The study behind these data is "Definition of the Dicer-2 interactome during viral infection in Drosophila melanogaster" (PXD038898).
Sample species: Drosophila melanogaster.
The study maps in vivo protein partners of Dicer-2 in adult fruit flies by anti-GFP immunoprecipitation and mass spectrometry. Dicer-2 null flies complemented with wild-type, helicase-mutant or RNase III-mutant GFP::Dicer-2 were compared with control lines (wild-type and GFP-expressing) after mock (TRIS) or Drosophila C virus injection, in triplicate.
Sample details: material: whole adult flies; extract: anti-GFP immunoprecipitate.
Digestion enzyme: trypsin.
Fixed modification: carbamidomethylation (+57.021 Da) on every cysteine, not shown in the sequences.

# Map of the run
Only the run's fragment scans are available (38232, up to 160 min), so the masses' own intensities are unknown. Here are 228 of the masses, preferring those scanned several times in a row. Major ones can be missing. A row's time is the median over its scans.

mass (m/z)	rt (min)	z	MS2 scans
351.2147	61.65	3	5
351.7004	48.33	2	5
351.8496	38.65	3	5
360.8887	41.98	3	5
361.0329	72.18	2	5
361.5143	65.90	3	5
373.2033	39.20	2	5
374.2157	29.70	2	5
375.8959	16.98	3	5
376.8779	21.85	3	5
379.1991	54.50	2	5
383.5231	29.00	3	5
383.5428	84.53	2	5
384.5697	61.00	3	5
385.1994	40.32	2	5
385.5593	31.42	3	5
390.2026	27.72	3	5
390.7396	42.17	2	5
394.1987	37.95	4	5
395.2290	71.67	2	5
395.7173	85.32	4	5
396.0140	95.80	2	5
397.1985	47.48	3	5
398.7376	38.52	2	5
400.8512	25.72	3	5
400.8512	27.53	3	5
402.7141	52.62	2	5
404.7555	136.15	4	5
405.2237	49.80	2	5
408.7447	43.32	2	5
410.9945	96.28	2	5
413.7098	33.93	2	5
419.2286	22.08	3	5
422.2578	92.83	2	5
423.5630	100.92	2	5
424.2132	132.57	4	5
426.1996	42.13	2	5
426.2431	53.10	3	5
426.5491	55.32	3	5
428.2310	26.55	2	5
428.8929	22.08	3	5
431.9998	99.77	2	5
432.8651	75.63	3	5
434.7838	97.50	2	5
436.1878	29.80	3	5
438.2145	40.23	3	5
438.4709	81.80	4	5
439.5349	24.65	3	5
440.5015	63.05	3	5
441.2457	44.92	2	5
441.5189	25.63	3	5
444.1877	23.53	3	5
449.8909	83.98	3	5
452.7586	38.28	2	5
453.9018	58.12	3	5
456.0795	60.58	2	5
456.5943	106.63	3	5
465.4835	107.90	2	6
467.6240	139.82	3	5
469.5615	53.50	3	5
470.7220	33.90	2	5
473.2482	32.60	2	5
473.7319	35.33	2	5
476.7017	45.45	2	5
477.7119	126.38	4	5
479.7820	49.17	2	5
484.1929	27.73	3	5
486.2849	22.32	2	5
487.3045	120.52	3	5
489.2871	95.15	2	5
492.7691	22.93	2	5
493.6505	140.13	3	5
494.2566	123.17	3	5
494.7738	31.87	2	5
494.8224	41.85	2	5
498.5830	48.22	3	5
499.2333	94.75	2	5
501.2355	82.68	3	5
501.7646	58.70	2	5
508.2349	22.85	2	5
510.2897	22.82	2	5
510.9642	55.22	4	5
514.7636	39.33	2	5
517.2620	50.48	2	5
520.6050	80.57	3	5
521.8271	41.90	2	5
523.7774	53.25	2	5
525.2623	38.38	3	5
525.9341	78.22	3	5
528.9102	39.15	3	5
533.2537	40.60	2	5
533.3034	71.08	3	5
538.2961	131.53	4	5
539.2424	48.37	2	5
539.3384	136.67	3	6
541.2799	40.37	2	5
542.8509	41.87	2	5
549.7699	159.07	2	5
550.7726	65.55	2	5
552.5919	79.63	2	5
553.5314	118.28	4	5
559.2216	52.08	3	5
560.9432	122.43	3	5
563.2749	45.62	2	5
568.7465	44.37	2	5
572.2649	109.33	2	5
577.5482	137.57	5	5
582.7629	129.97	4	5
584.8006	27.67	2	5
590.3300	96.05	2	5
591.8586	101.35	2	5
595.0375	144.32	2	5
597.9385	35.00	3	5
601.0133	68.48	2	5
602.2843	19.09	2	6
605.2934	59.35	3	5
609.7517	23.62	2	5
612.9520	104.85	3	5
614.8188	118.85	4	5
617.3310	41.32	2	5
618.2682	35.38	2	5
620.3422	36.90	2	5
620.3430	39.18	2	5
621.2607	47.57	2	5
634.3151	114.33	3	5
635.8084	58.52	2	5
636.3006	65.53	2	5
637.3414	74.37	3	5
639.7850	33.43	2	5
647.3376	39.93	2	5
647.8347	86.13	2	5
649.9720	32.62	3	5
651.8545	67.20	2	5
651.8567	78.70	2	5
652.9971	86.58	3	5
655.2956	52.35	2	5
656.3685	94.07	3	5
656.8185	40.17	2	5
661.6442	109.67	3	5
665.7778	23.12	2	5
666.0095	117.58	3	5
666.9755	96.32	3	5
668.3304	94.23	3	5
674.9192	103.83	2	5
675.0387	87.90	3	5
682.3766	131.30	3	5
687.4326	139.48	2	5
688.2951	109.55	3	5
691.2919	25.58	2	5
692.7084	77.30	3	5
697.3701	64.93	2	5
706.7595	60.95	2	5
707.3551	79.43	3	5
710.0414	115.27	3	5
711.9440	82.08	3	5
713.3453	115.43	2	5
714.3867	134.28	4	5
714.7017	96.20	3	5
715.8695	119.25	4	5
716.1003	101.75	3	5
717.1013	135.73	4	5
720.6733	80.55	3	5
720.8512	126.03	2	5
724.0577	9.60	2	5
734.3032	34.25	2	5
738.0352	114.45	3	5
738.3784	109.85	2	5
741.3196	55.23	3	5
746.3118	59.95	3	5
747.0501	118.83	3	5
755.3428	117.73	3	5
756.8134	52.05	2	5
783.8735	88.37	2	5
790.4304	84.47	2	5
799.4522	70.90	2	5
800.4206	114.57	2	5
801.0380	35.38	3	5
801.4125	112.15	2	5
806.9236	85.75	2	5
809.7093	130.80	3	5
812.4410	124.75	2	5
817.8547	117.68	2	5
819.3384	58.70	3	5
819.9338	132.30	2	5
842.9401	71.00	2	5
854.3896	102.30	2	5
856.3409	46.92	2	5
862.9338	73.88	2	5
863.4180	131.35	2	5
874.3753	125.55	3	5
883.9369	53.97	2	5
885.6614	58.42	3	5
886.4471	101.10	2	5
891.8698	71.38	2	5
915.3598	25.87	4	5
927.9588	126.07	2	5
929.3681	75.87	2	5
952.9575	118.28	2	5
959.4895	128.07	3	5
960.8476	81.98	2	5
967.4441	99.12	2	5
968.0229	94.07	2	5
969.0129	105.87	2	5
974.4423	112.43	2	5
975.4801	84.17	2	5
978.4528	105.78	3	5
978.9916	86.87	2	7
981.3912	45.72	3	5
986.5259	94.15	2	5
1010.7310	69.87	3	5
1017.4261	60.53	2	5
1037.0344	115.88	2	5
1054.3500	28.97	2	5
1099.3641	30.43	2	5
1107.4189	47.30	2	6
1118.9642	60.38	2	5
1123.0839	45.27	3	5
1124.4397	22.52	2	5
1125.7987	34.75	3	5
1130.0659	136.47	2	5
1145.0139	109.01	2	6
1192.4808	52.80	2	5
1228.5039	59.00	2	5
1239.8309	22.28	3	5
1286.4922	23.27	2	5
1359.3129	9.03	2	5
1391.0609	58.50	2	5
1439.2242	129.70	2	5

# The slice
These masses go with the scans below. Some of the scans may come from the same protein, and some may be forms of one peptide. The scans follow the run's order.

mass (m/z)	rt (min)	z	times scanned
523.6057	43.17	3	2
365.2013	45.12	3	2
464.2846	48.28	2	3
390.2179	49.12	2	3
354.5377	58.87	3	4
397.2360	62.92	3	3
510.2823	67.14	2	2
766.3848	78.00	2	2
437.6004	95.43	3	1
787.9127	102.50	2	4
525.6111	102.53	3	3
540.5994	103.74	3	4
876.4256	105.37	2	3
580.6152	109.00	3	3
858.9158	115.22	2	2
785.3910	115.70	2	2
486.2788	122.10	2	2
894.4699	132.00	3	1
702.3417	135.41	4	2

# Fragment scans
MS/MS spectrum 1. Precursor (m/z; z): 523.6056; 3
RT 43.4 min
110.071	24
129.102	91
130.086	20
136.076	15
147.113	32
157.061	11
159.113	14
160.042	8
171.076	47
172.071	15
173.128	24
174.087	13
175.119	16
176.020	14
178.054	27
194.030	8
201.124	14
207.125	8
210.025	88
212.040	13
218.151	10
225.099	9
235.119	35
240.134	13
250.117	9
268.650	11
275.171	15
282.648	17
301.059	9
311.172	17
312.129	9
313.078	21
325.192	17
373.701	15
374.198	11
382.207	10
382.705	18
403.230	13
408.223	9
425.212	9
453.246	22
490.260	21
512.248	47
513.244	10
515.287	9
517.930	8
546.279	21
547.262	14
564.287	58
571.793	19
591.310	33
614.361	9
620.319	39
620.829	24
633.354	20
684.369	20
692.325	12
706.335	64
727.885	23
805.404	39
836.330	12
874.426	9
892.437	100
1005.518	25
Sequence: NSKPHISVDTSQGAK [firm, 99%]
From: Endoplasmic reticulum chaperone BiP (Hsc70-3, P29844)
Explained peaks: [(110.071, "imm(H)"), (129.102, "y1-H2O"), (130.086, "y1-NH3"), (147.113, "y1"), (174.087, "a2"), (201.124, "y2-NH3"), (207.125, "int PH-CO"), (218.151, "y2"), (235.119, "int PH"), (275.171, "y3"), (282.648, "b5^2+"), (373.701, "b7-H2O^2+"), (382.705, "b7^2+"), (403.230, "y4"), (490.260, "y5"), (517.930, "p-NH3^3+"), (546.279, "b5-H2O"), (547.262, "b5-NH3"), (564.287, "b5"), (571.793, "y11^2+"), (591.310, "y6"), (620.319, "y12^2+"), (684.369, "y13^2+"), (706.335, "y7"), (727.885, "y14^2+"), (805.404, "y8"), (874.426, "y9-H2O"), (892.437, "y9"), (1005.518, "y10")]

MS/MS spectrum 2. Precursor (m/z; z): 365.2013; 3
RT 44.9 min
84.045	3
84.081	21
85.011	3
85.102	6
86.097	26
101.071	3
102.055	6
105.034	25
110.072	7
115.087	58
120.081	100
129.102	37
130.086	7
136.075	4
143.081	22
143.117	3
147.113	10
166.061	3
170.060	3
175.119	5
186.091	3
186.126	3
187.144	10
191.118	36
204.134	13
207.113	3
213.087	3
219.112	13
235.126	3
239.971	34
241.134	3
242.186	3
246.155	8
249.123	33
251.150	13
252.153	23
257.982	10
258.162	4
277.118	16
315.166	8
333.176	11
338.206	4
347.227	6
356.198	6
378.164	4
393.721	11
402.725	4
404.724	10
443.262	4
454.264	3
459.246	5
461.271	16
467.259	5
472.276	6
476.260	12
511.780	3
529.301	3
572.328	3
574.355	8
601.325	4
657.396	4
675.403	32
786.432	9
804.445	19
Sequence: AAFETIKEGK [firm, 99%]
From: Probable isocitrate dehydrogenase [NAD] subunit alpha, mitochondrial (Idh3a, Q9VWH4)
Explained peaks: [(84.045, "imm(E-H2O)"), (84.081, "imm(K-NH3)"), (86.097, "imm(L/I)"), (102.055, "imm(E)"), (115.087, "a2"), (120.081, "imm(F)"), (129.102, "y1-H2O"), (130.086, "y1-NH3"), (143.081, "b2"), (147.113, "y1"), (191.118, "int AF-CO"), (204.134, "y2"), (219.112, "int AF"), (242.186, "int IK"), (249.123, "int FE-CO"), (277.118, "int FE"), (315.166, "y3-H2O"), (333.176, "y3"), (338.206, "y6^2+"), (378.164, "int FET"), (393.721, "y7-H2O^2+"), (402.725, "y7^2+"), (443.262, "y4-H2O"), (461.271, "y4"), (467.259, "y8-H2O^2+"), (472.276, "int ETIK"), (476.260, "y8^2+"), (511.780, "y9^2+"), (574.355, "y5"), (657.396, "y6-H2O"), (675.403, "y6"), (786.432, "y7-H2O"), (804.445, "y7")]

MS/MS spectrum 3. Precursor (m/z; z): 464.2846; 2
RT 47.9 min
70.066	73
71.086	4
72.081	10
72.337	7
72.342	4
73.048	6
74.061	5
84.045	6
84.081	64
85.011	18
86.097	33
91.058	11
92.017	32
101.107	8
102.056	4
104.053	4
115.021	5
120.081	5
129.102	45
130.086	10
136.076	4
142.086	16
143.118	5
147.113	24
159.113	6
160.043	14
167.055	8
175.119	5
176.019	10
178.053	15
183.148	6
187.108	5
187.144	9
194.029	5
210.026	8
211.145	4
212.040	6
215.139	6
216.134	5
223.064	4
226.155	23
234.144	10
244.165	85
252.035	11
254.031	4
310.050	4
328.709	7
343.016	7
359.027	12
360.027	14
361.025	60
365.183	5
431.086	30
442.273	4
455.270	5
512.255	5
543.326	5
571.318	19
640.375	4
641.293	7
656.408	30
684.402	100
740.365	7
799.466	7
Sequence: TLREALPK [good, 95%]
From: Phosphate carrier protein, mitochondrial (Mpcp1, Q7JUS9)
Explained peaks: [(70.066, "imm(P)"), (74.061, "a1"), (84.045, "imm(E-H2O)"), (84.081, "imm(K-NH3)"), (86.097, "imm(L/I)"), (101.107, "imm(K)"), (102.056, "imm(E)"), (129.102, "y1-H2O"), (130.086, "y1-NH3"), (147.113, "y1"), (187.144, "a2"), (215.139, "b2"), (226.155, "y2-H2O"), (244.165, "y2"), (543.326, "a5"), (571.318, "b5"), (656.408, "a6"), (684.402, "b6")]

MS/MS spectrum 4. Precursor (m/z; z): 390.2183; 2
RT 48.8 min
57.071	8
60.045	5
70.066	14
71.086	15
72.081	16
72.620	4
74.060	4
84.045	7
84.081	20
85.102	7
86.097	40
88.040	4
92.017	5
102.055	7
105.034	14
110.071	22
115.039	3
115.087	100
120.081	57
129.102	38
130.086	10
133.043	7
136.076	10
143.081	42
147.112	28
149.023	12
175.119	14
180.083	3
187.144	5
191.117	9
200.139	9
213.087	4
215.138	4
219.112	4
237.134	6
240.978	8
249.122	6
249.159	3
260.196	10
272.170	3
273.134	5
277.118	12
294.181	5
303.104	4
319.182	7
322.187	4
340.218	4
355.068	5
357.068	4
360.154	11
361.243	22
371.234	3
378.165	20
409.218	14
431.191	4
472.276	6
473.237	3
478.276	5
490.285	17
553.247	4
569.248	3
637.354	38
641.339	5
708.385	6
Compared with scan 2, this peptide measures about 314.16 Da lighter. The peaks in common include that scan's b2 and y1. Shifted by that mass, divided by the ion's charge: scan 2's y5 to 260.196 (y2 here), y6 to 361.243 (y3 here), y7 to 490.285 (y4 here), y8^2+ to 319.182 (y5^2+ here).
Sequence: AAFETIK [firm, 99%]
From: Probable isocitrate dehydrogenase [NAD] subunit alpha, mitochondrial (Idh3a, Q9VWH4)
Explained peaks: [(74.060, "imm(T)"), (84.045, "imm(E-H2O)"), (84.081, "imm(K-NH3)"), (86.097, "imm(L/I)"), (102.055, "imm(E)"), (115.087, "a2"), (120.081, "imm(F)"), (129.102, "y1-H2O"), (130.086, "y1-NH3"), (143.081, "b2"), (147.112, "y1"), (187.144, "int TI-CO"), (191.117, "int AF-CO"), (215.138, "int TI"), (219.112, "int AF"), (237.134, "y4-NH3^2+"), (249.122, "int FE-CO"), (260.196, "y2"), (277.118, "int FE"), (319.182, "y5^2+"), (360.154, "int FET-H2O"), (361.243, "y3"), (378.165, "int FET"), (472.276, "y4-H2O"), (490.285, "y4"), (637.354, "y5"), (708.385, "y6")]

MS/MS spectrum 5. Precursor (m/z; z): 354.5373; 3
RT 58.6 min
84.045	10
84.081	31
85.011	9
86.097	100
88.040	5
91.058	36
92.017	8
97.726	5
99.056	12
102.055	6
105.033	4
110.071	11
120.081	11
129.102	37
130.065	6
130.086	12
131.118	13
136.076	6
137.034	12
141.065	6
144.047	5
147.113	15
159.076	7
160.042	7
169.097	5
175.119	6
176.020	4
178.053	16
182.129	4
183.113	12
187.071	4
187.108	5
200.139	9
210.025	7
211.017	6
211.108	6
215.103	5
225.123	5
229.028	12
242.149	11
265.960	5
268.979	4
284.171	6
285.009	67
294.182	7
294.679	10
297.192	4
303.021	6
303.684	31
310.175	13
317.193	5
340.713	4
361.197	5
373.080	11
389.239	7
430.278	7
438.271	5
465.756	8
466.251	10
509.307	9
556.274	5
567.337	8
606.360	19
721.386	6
Sequence: LQVDPAKYK [firm, 99%]
From: Phosphate carrier protein, mitochondrial (Mpcp1, Q7JUS9)
Explained peaks: [(84.045, "imm(Q-NH3)"), (84.081, "imm(K-NH3)"), (86.097, "imm(L/I)"), (88.040, "imm(D)"), (129.102, "y1-H2O"), (130.086, "y1-NH3"), (136.076, "imm(Y)"), (147.113, "y1"), (225.123, "b2-NH3"), (242.149, "b2"), (297.192, "int PAK"), (303.684, "y5^2+"), (310.175, "y2"), (361.197, "y6^2+"), (438.271, "y3"), (465.756, "y8-H2O^2+"), (466.251, "y8-NH3^2+"), (509.307, "y4"), (606.360, "y5"), (721.386, "y6")]

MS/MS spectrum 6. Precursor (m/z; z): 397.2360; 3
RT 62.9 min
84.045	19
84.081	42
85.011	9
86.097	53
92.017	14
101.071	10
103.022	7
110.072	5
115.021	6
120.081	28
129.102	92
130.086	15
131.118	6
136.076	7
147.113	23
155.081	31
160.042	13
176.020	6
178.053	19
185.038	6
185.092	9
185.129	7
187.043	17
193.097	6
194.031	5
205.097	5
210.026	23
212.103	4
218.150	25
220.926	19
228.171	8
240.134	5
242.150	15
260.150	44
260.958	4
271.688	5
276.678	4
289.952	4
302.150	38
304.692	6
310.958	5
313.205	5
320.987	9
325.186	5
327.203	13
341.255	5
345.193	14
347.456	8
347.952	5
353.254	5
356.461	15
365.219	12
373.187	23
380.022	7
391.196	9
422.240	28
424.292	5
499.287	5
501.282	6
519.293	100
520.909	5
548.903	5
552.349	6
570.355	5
Sequence: VKIQTTPGFAK [firm, 99%]
From: Phosphate carrier protein, mitochondrial (Mpcp1, Q7JUS9)
Explained peaks: [(84.045, "imm(Q-NH3)"), (84.081, "imm(K-NH3)"), (86.097, "imm(L/I)"), (101.071, "imm(Q)"), (120.081, "imm(F)"), (129.102, "y1-H2O"), (130.086, "y1-NH3"), (147.113, "y1"), (218.150, "y2"), (228.171, "b2"), (260.150, "y5^2+"), (276.678, "b5-H2O^2+"), (302.150, "int PGF"), (327.203, "b6-H2O^2+"), (341.255, "b3"), (365.219, "y3"), (373.187, "int PGFA"), (422.240, "y4"), (519.293, "y5"), (552.349, "b5-H2O")]

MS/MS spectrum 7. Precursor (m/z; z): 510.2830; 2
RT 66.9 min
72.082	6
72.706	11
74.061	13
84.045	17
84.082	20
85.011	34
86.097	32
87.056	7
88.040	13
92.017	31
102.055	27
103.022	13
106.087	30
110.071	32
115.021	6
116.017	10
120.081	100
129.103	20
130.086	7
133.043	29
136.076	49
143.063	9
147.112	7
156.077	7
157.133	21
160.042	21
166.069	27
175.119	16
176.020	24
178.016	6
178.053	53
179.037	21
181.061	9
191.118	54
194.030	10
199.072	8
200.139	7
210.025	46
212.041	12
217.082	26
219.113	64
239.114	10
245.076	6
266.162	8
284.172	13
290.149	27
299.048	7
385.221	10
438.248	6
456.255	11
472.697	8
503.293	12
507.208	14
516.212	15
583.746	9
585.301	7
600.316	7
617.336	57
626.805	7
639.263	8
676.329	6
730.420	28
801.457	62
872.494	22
Sequence: FAAINSQIR [firm, 99%]
From: Mediator of RNA polymerase II transcription subunit 27 (MED27, Q9VNG0)
Explained peaks: [(84.045, "imm(Q-NH3)"), (86.097, "imm(L/I)"), (87.056, "imm(N)"), (120.081, "imm(F)"), (175.119, "y1"), (191.118, "a2"), (219.113, "b2"), (290.149, "b3"), (385.221, "b4-H2O"), (503.293, "y4"), (617.336, "y5"), (730.420, "y6"), (801.457, "y7"), (872.494, "y8")]

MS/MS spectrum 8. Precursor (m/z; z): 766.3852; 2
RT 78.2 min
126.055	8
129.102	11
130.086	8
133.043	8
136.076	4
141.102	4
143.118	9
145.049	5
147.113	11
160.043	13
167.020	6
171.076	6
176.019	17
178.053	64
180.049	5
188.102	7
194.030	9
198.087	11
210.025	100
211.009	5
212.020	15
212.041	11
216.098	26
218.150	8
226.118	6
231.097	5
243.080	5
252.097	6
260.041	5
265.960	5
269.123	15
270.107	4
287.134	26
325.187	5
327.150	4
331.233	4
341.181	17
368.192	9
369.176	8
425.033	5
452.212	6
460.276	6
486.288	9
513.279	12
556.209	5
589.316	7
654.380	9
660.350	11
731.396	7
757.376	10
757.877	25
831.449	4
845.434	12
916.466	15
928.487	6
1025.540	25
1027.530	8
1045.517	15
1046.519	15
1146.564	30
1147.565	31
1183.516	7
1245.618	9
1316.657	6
Sequence: QSAVTEANAAEELAK [firm, 99%]
From: Transcription initiation factor TFIID subunit 5 (Taf5, P49846)
Explained peaks: [(129.102, "y1-H2O"), (130.086, "y1-NH3"), (147.113, "y1"), (188.102, "a2"), (198.087, "b2-H2O"), (216.098, "b2"), (218.150, "y2"), (269.123, "b3-H2O"), (270.107, "b3-NH3"), (287.134, "b3"), (331.233, "y3"), (368.192, "b4-H2O"), (369.176, "b4-NH3"), (460.276, "y4"), (589.316, "y5"), (660.350, "y6"), (731.396, "y7"), (757.376, "p-H2O^2+"), (757.877, "p-NH3^2+"), (845.434, "y8"), (916.466, "y9"), (1045.517, "y10"), (1046.519, "y10 M+1"), (1146.564, "y11"), (1147.565, "y11 M+1"), (1183.516, "b12-H2O"), (1245.618, "y12"), (1316.657, "y13")]

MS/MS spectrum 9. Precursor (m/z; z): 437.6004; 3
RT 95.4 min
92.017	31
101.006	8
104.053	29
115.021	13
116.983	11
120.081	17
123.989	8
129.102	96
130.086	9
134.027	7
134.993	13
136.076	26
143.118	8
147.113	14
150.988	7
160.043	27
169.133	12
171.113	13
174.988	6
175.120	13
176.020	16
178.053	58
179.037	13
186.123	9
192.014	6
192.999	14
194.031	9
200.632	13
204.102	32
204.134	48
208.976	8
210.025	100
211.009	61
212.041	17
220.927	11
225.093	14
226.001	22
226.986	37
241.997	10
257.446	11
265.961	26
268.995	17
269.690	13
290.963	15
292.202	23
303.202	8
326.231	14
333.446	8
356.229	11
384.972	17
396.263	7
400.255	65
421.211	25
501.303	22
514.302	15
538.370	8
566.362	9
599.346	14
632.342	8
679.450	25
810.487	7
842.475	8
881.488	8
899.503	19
Sequence: IGLKGPLMTPVGK [firm, 99%]
From: Probable isocitrate dehydrogenase [NAD] subunit alpha, mitochondrial (Idh3a, Q9VWH4)
Explained peaks: [(104.053, "imm(M)"), (129.102, "y1-H2O"), (130.086, "y1-NH3"), (143.118, "a2"), (147.113, "y1"), (171.113, "b2"), (186.123, "y2-H2O"), (200.632, "y4^2+"), (204.134, "y2"), (303.202, "y3"), (356.229, "int GLKG"), (396.263, "int LKGP"), (400.255, "y4"), (501.303, "y5"), (514.302, "y10^2+"), (538.370, "a6"), (566.362, "b6"), (632.342, "y6"), (679.450, "b7"), (810.487, "b8"), (842.475, "y8"), (881.488, "y9-H2O"), (899.503, "y9")]

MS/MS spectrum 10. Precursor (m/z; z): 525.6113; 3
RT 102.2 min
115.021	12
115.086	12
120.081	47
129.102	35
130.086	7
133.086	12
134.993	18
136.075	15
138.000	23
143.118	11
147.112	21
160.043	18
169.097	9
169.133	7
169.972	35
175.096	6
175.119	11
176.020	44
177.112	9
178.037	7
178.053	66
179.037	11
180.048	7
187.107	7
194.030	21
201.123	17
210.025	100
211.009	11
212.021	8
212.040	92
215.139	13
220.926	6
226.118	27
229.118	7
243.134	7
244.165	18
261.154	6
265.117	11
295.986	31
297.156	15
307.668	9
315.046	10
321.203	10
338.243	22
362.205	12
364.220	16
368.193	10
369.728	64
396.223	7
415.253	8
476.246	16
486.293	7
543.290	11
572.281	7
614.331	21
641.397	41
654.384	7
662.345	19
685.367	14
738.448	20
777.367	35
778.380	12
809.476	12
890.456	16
Sequence: FGIPQAAIDSVNTNK [firm, 99%]
From: Probable isocitrate dehydrogenase [NAD] subunit alpha, mitochondrial (Idh3a, Q9VWH4)
Explained peaks: [(120.081, "imm(F)"), (129.102, "y1-H2O"), (130.086, "y1-NH3"), (147.112, "y1"), (261.154, "y2"), (362.205, "y3"), (476.246, "y4"), (543.290, "b5"), (572.281, "y11-NH3^2+"), (614.331, "b6"), (662.345, "y6"), (685.367, "b7"), (777.367, "y7"), (890.456, "y8")]

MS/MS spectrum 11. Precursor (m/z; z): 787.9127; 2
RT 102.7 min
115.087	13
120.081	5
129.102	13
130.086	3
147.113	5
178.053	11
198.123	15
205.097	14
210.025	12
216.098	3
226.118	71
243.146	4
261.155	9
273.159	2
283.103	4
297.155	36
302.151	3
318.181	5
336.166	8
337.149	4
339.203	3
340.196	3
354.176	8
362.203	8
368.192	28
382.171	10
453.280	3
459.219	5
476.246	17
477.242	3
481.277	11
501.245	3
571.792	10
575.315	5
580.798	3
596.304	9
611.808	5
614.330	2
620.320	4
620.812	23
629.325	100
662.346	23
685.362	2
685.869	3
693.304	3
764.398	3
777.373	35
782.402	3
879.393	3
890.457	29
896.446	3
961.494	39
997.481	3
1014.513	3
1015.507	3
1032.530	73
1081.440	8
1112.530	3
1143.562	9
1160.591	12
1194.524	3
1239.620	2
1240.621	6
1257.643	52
Same neutral mass as scan 10, at another charge and at about the same time. Shared peaks include that scan's b7, y1, y2, y3, y4, y6, y7 and y8.
Sequence: FGIPQAAIDSVNTNK [firm, 99%]
From: Probable isocitrate dehydrogenase [NAD] subunit alpha, mitochondrial (Idh3a, Q9VWH4)
Explained peaks: [(120.081, "imm(F)"), (129.102, "y1-H2O"), (130.086, "y1-NH3"), (147.113, "y1"), (198.123, "int PQ-CO"), (205.097, "b2"), (216.098, "int NT"), (226.118, "int PQ"), (243.146, "y2-H2O"), (261.155, "y2"), (297.155, "int PQA"), (318.181, "b3"), (339.203, "int IPQ"), (362.203, "y3"), (368.192, "int PQAA"), (459.219, "y4-NH3"), (476.246, "y4"), (481.277, "int PQAAI"), (571.792, "y11-H2O^2+"), (575.315, "y5"), (580.798, "y11^2+"), (596.304, "int PQAAID"), (614.330, "b6"), (620.320, "y12-H2O^2+"), (620.812, "y12-NH3^2+"), (629.325, "y12^2+"), (662.346, "y6"), (685.362, "b7"), (685.869, "y13^2+"), (777.373, "y7"), (890.457, "y8"), (896.446, "b9-NH3"), (961.494, "y9"), (1014.513, "y10-H2O"), (1015.507, "y10-NH3"), (1032.530, "y10"), (1143.562, "y11-NH3"), (1160.591, "y11"), (1240.621, "y12-NH3"), (1257.643, "y12")]

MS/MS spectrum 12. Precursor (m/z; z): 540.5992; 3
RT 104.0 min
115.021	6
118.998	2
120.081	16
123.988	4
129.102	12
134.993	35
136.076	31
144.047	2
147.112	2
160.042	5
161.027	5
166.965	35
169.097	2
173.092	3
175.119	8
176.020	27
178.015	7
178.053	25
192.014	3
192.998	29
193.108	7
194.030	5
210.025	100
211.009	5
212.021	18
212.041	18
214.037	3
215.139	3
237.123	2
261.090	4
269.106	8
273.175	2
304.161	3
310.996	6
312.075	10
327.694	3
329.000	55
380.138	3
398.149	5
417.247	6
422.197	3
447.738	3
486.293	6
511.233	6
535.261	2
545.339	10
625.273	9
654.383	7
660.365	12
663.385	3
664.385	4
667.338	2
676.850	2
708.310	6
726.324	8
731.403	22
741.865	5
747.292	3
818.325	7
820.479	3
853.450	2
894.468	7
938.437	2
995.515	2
Sequence: HMELNTYADKIER [firm, 99%]
From: Probable isocitrate dehydrogenase [NAD] subunit alpha, mitochondrial (Idh3a, Q9VWH4)
Explained peaks: [(136.076, "imm(Y)"), (175.119, "y1"), (269.106, "b2"), (273.175, "y4^2+"), (304.161, "y2"), (380.138, "b3-H2O"), (398.149, "b3"), (417.247, "y3"), (447.738, "y7^2+"), (511.233, "b4"), (545.339, "y4"), (625.273, "b5"), (660.365, "y5"), (667.338, "y11-H2O^2+"), (708.310, "b6-H2O"), (726.324, "b6"), (731.403, "y6"), (741.865, "y12^2+"), (894.468, "y7"), (995.515, "y8")]

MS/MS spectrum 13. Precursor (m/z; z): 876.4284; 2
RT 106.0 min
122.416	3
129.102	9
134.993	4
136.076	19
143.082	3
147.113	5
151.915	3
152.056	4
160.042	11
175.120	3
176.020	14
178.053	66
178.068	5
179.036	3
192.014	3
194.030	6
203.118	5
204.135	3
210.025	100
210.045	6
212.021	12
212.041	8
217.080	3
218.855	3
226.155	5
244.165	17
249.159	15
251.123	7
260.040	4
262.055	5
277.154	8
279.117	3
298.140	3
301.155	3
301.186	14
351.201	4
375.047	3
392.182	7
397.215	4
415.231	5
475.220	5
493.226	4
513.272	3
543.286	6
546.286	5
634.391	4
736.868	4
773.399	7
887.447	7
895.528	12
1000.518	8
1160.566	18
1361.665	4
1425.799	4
Sequence: YLDTVCLNMVQNPGK [firm, 99%]
From: Probable isocitrate dehydrogenase [NAD] subunit alpha, mitochondrial (Idh3a, Q9VWH4)
Explained peaks: [(129.102, "y1-H2O"), (136.076, "imm(Y)"), (147.113, "y1"), (204.135, "y2"), (249.159, "a2"), (277.154, "b2"), (301.186, "y3"), (392.182, "b3"), (415.231, "y4"), (475.220, "b4-H2O"), (493.226, "b4"), (543.286, "y5"), (773.399, "y7"), (887.447, "y8"), (1000.518, "y9"), (1160.566, "y10")]

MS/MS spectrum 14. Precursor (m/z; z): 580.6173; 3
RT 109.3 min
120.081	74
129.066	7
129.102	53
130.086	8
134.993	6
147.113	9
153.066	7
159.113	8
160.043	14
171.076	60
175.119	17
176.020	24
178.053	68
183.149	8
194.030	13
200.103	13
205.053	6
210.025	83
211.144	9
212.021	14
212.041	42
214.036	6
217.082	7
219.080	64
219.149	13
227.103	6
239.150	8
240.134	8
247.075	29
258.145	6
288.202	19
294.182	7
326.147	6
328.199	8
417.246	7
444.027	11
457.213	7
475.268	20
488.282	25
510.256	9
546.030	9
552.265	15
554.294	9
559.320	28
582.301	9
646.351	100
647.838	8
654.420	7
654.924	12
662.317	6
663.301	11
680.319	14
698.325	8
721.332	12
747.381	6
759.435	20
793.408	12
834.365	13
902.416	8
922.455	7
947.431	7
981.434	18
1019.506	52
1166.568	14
Sequence: DMAQKFPEIQFEEK [firm, 99%]
From: Probable isocitrate dehydrogenase [NAD] subunit alpha, mitochondrial (Idh3a, Q9VWH4)
Explained peaks: [(120.081, "imm(F)"), (129.102, "y1-H2O"), (130.086, "y1-NH3"), (147.113, "y1"), (219.080, "a2"), (247.075, "b2"), (258.145, "y2-H2O"), (328.199, "int AQK"), (475.268, "int AQKF"), (510.256, "y8^2+"), (552.265, "y4"), (647.838, "y10^2+"), (662.317, "y5-H2O"), (663.301, "y5-NH3"), (680.319, "y5"), (721.332, "b6"), (747.381, "y12^2+"), (793.408, "y6"), (922.455, "y7"), (947.431, "b8"), (1019.506, "y8"), (1166.568, "y9")]

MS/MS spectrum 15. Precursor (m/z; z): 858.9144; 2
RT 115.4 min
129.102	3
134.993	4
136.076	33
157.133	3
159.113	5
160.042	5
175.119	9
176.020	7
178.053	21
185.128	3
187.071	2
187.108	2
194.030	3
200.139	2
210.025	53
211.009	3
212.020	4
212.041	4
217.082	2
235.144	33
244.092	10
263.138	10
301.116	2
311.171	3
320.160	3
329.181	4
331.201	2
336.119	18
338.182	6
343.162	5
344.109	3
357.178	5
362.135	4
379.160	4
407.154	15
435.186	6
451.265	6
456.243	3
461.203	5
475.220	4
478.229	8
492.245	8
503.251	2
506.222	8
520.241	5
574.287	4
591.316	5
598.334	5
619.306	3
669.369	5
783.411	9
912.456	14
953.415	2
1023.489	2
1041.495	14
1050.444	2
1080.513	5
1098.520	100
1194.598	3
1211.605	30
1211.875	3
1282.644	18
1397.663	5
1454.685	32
Sequence: VYGDAIGEENAFLYR [firm, 99%]
From: Phosphate carrier protein, mitochondrial (Mpcp1, Q7JUS9)
Explained peaks: [(136.076, "imm(Y)"), (157.133, "int AI-CO"), (175.119, "y1"), (185.128, "int AI"), (187.071, "int DA"), (235.144, "a2"), (244.092, "int EN"), (263.138, "b2"), (320.160, "b3"), (336.119, "int YGD"), (338.182, "y2"), (357.178, "int GDAI"), (407.154, "int YGDA"), (435.186, "b4"), (451.265, "y3"), (478.229, "a5"), (506.222, "b5"), (591.316, "a6"), (598.334, "y4"), (619.306, "b6"), (669.369, "y5"), (783.411, "y6"), (912.456, "y7"), (1023.489, "y8-H2O"), (1041.495, "y8"), (1080.513, "y9-H2O"), (1098.520, "y9"), (1211.605, "y10"), (1282.644, "y11"), (1397.663, "y12"), (1454.685, "y13")]

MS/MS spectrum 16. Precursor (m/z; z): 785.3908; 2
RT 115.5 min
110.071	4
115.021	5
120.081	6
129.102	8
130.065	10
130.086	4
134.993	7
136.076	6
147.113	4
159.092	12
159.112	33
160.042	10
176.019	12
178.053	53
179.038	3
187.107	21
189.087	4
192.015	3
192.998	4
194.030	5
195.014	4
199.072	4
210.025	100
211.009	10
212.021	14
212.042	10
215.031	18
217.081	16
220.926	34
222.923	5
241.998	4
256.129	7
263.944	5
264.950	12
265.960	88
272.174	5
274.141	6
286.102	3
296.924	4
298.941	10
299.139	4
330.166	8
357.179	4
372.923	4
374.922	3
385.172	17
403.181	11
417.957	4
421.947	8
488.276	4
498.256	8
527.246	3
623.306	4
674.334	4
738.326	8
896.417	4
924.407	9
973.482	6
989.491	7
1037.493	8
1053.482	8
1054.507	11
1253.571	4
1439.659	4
Sequence: unassigned

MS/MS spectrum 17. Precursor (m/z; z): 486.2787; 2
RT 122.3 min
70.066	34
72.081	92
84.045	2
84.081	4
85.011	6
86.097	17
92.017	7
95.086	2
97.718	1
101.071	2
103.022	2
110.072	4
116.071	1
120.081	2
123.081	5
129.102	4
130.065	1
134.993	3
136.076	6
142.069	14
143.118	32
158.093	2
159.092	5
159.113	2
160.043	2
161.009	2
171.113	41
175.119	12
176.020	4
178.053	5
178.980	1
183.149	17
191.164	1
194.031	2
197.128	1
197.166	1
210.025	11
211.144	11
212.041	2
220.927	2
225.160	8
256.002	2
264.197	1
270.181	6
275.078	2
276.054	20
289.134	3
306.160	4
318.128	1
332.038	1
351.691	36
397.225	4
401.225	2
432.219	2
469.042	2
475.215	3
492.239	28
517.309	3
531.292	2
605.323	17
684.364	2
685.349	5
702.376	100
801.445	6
Sequence: GLVPLWMR [firm, 99%]
From: Phosphate carrier protein, mitochondrial (Mpcp1, Q7JUS9)
Explained peaks: [(70.066, "imm(P)"), (72.081, "imm(V)"), (86.097, "imm(L/I)"), (143.118, "a2"), (158.093, "y1-NH3"), (159.092, "imm(W)"), (171.113, "b2"), (175.119, "y1"), (183.149, "int PL-CO"), (197.128, "int VP"), (211.144, "int PL"), (270.181, "b3"), (289.134, "y2-NH3"), (306.160, "y2"), (318.128, "int WM"), (351.691, "y5^2+"), (397.225, "int PLW"), (401.225, "y6^2+"), (475.215, "y3-NH3"), (492.239, "y3"), (605.323, "y4"), (685.349, "y5-NH3"), (702.376, "y5"), (801.445, "y6")]

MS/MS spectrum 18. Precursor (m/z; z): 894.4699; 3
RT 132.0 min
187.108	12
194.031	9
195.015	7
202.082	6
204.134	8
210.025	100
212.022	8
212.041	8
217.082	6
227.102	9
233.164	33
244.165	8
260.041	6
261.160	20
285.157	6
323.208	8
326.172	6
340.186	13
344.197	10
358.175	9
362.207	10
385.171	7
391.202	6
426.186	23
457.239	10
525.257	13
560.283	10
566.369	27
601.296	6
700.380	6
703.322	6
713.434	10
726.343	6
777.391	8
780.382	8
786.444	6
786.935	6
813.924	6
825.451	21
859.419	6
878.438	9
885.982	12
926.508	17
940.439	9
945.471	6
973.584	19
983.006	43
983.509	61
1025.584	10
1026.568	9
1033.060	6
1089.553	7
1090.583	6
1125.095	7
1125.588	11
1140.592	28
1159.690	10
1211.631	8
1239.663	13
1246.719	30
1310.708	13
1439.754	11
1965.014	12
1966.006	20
Sequence: IFTAANVPIEWEAVDVTPVRGPDGK [firm, 99%]
From: Probable isocitrate dehydrogenase [NAD] subunit alpha, mitochondrial (Idh3a, Q9VWH4)
Explained peaks: [(187.108, "y2-NH3"), (204.134, "y2"), (233.164, "a2"), (261.160, "b2"), (285.157, "int ANV"), (340.186, "int PIE"), (344.197, "b3-H2O"), (358.175, "int TAAN"), (362.207, "b3"), (601.296, "b6-NH3"), (726.343, "int PIEWEA"), (825.451, "y8"), (926.508, "y9"), (983.006, "y18^2+"), (983.509, "y18^2+ M+1"), (1025.584, "y10"), (1089.553, "y20^2+"), (1125.095, "y21^2+"), (1125.588, "y21^2+ M+1"), (1140.592, "y11"), (1239.663, "y12"), (1310.708, "y13"), (1439.754, "y14"), (1965.014, "y18"), (1966.006, "y18 M+1")]

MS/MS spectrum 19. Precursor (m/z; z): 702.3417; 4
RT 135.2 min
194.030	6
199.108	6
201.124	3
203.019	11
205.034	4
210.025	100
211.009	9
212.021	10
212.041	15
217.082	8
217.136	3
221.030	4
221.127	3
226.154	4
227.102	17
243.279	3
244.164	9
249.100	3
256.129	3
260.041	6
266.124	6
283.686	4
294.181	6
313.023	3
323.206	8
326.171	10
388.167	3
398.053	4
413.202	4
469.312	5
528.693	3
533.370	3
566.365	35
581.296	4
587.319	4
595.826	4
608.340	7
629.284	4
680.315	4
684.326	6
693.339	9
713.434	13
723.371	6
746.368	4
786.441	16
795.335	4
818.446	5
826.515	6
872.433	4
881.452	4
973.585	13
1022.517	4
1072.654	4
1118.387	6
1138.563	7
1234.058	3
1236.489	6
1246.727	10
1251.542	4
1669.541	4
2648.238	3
Sequence: unassigned

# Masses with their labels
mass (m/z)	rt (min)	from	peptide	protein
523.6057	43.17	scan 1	NSKPHISVDTSQGAK	Hsc70-3
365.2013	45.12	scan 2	AAFETIKEGK	Idh3a
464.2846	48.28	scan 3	TLREALPK	Mpcp1
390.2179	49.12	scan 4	AAFETIK	Idh3a
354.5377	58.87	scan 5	LQVDPAKYK	Mpcp1
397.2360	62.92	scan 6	VKIQTTPGFAK	Mpcp1
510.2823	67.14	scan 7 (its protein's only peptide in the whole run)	FAAINSQIR	MED27 (rests on one peptide)
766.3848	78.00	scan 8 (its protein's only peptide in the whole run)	QSAVTEANAAEELAK	Taf5 (rests on one peptide)
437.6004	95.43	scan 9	IGLKGPLMTPVGK	Idh3a
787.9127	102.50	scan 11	FGIPQAAIDSVNTNK	Idh3a
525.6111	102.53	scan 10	FGIPQAAIDSVNTNK	Idh3a
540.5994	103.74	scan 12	HMELNTYADKIER	Idh3a
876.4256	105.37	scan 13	YLDTVCLNMVQNPGK	Idh3a
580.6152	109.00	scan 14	DMAQKFPEIQFEEK	Idh3a
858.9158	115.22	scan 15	VYGDAIGEENAFLYR	Mpcp1
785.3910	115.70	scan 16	unknown	-
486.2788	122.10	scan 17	GLVPLWMR	Mpcp1
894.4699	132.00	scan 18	IFTAANVPIEWEAVDVTPVRGPDGK	Idh3a
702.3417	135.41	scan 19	unknown	-

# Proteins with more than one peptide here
- Scans 2, 4, 9, 10, 11, 12, 13, 14 and 18: 8 peptides of Probable isocitrate dehydrogenase [NAD] subunit alpha, mitochondrial (Idh3a, Q9VWH4). These scans cover residues 69-121, 233-261 and 332-354 of its 377 residues.
- Scans 3, 5, 6, 15 and 17: 5 peptides of Phosphate carrier protein, mitochondrial (Mpcp1, Q7JUS9). These scans cover residues 103-111, 157-171, 198-216 and 229-236 of its 374 residues.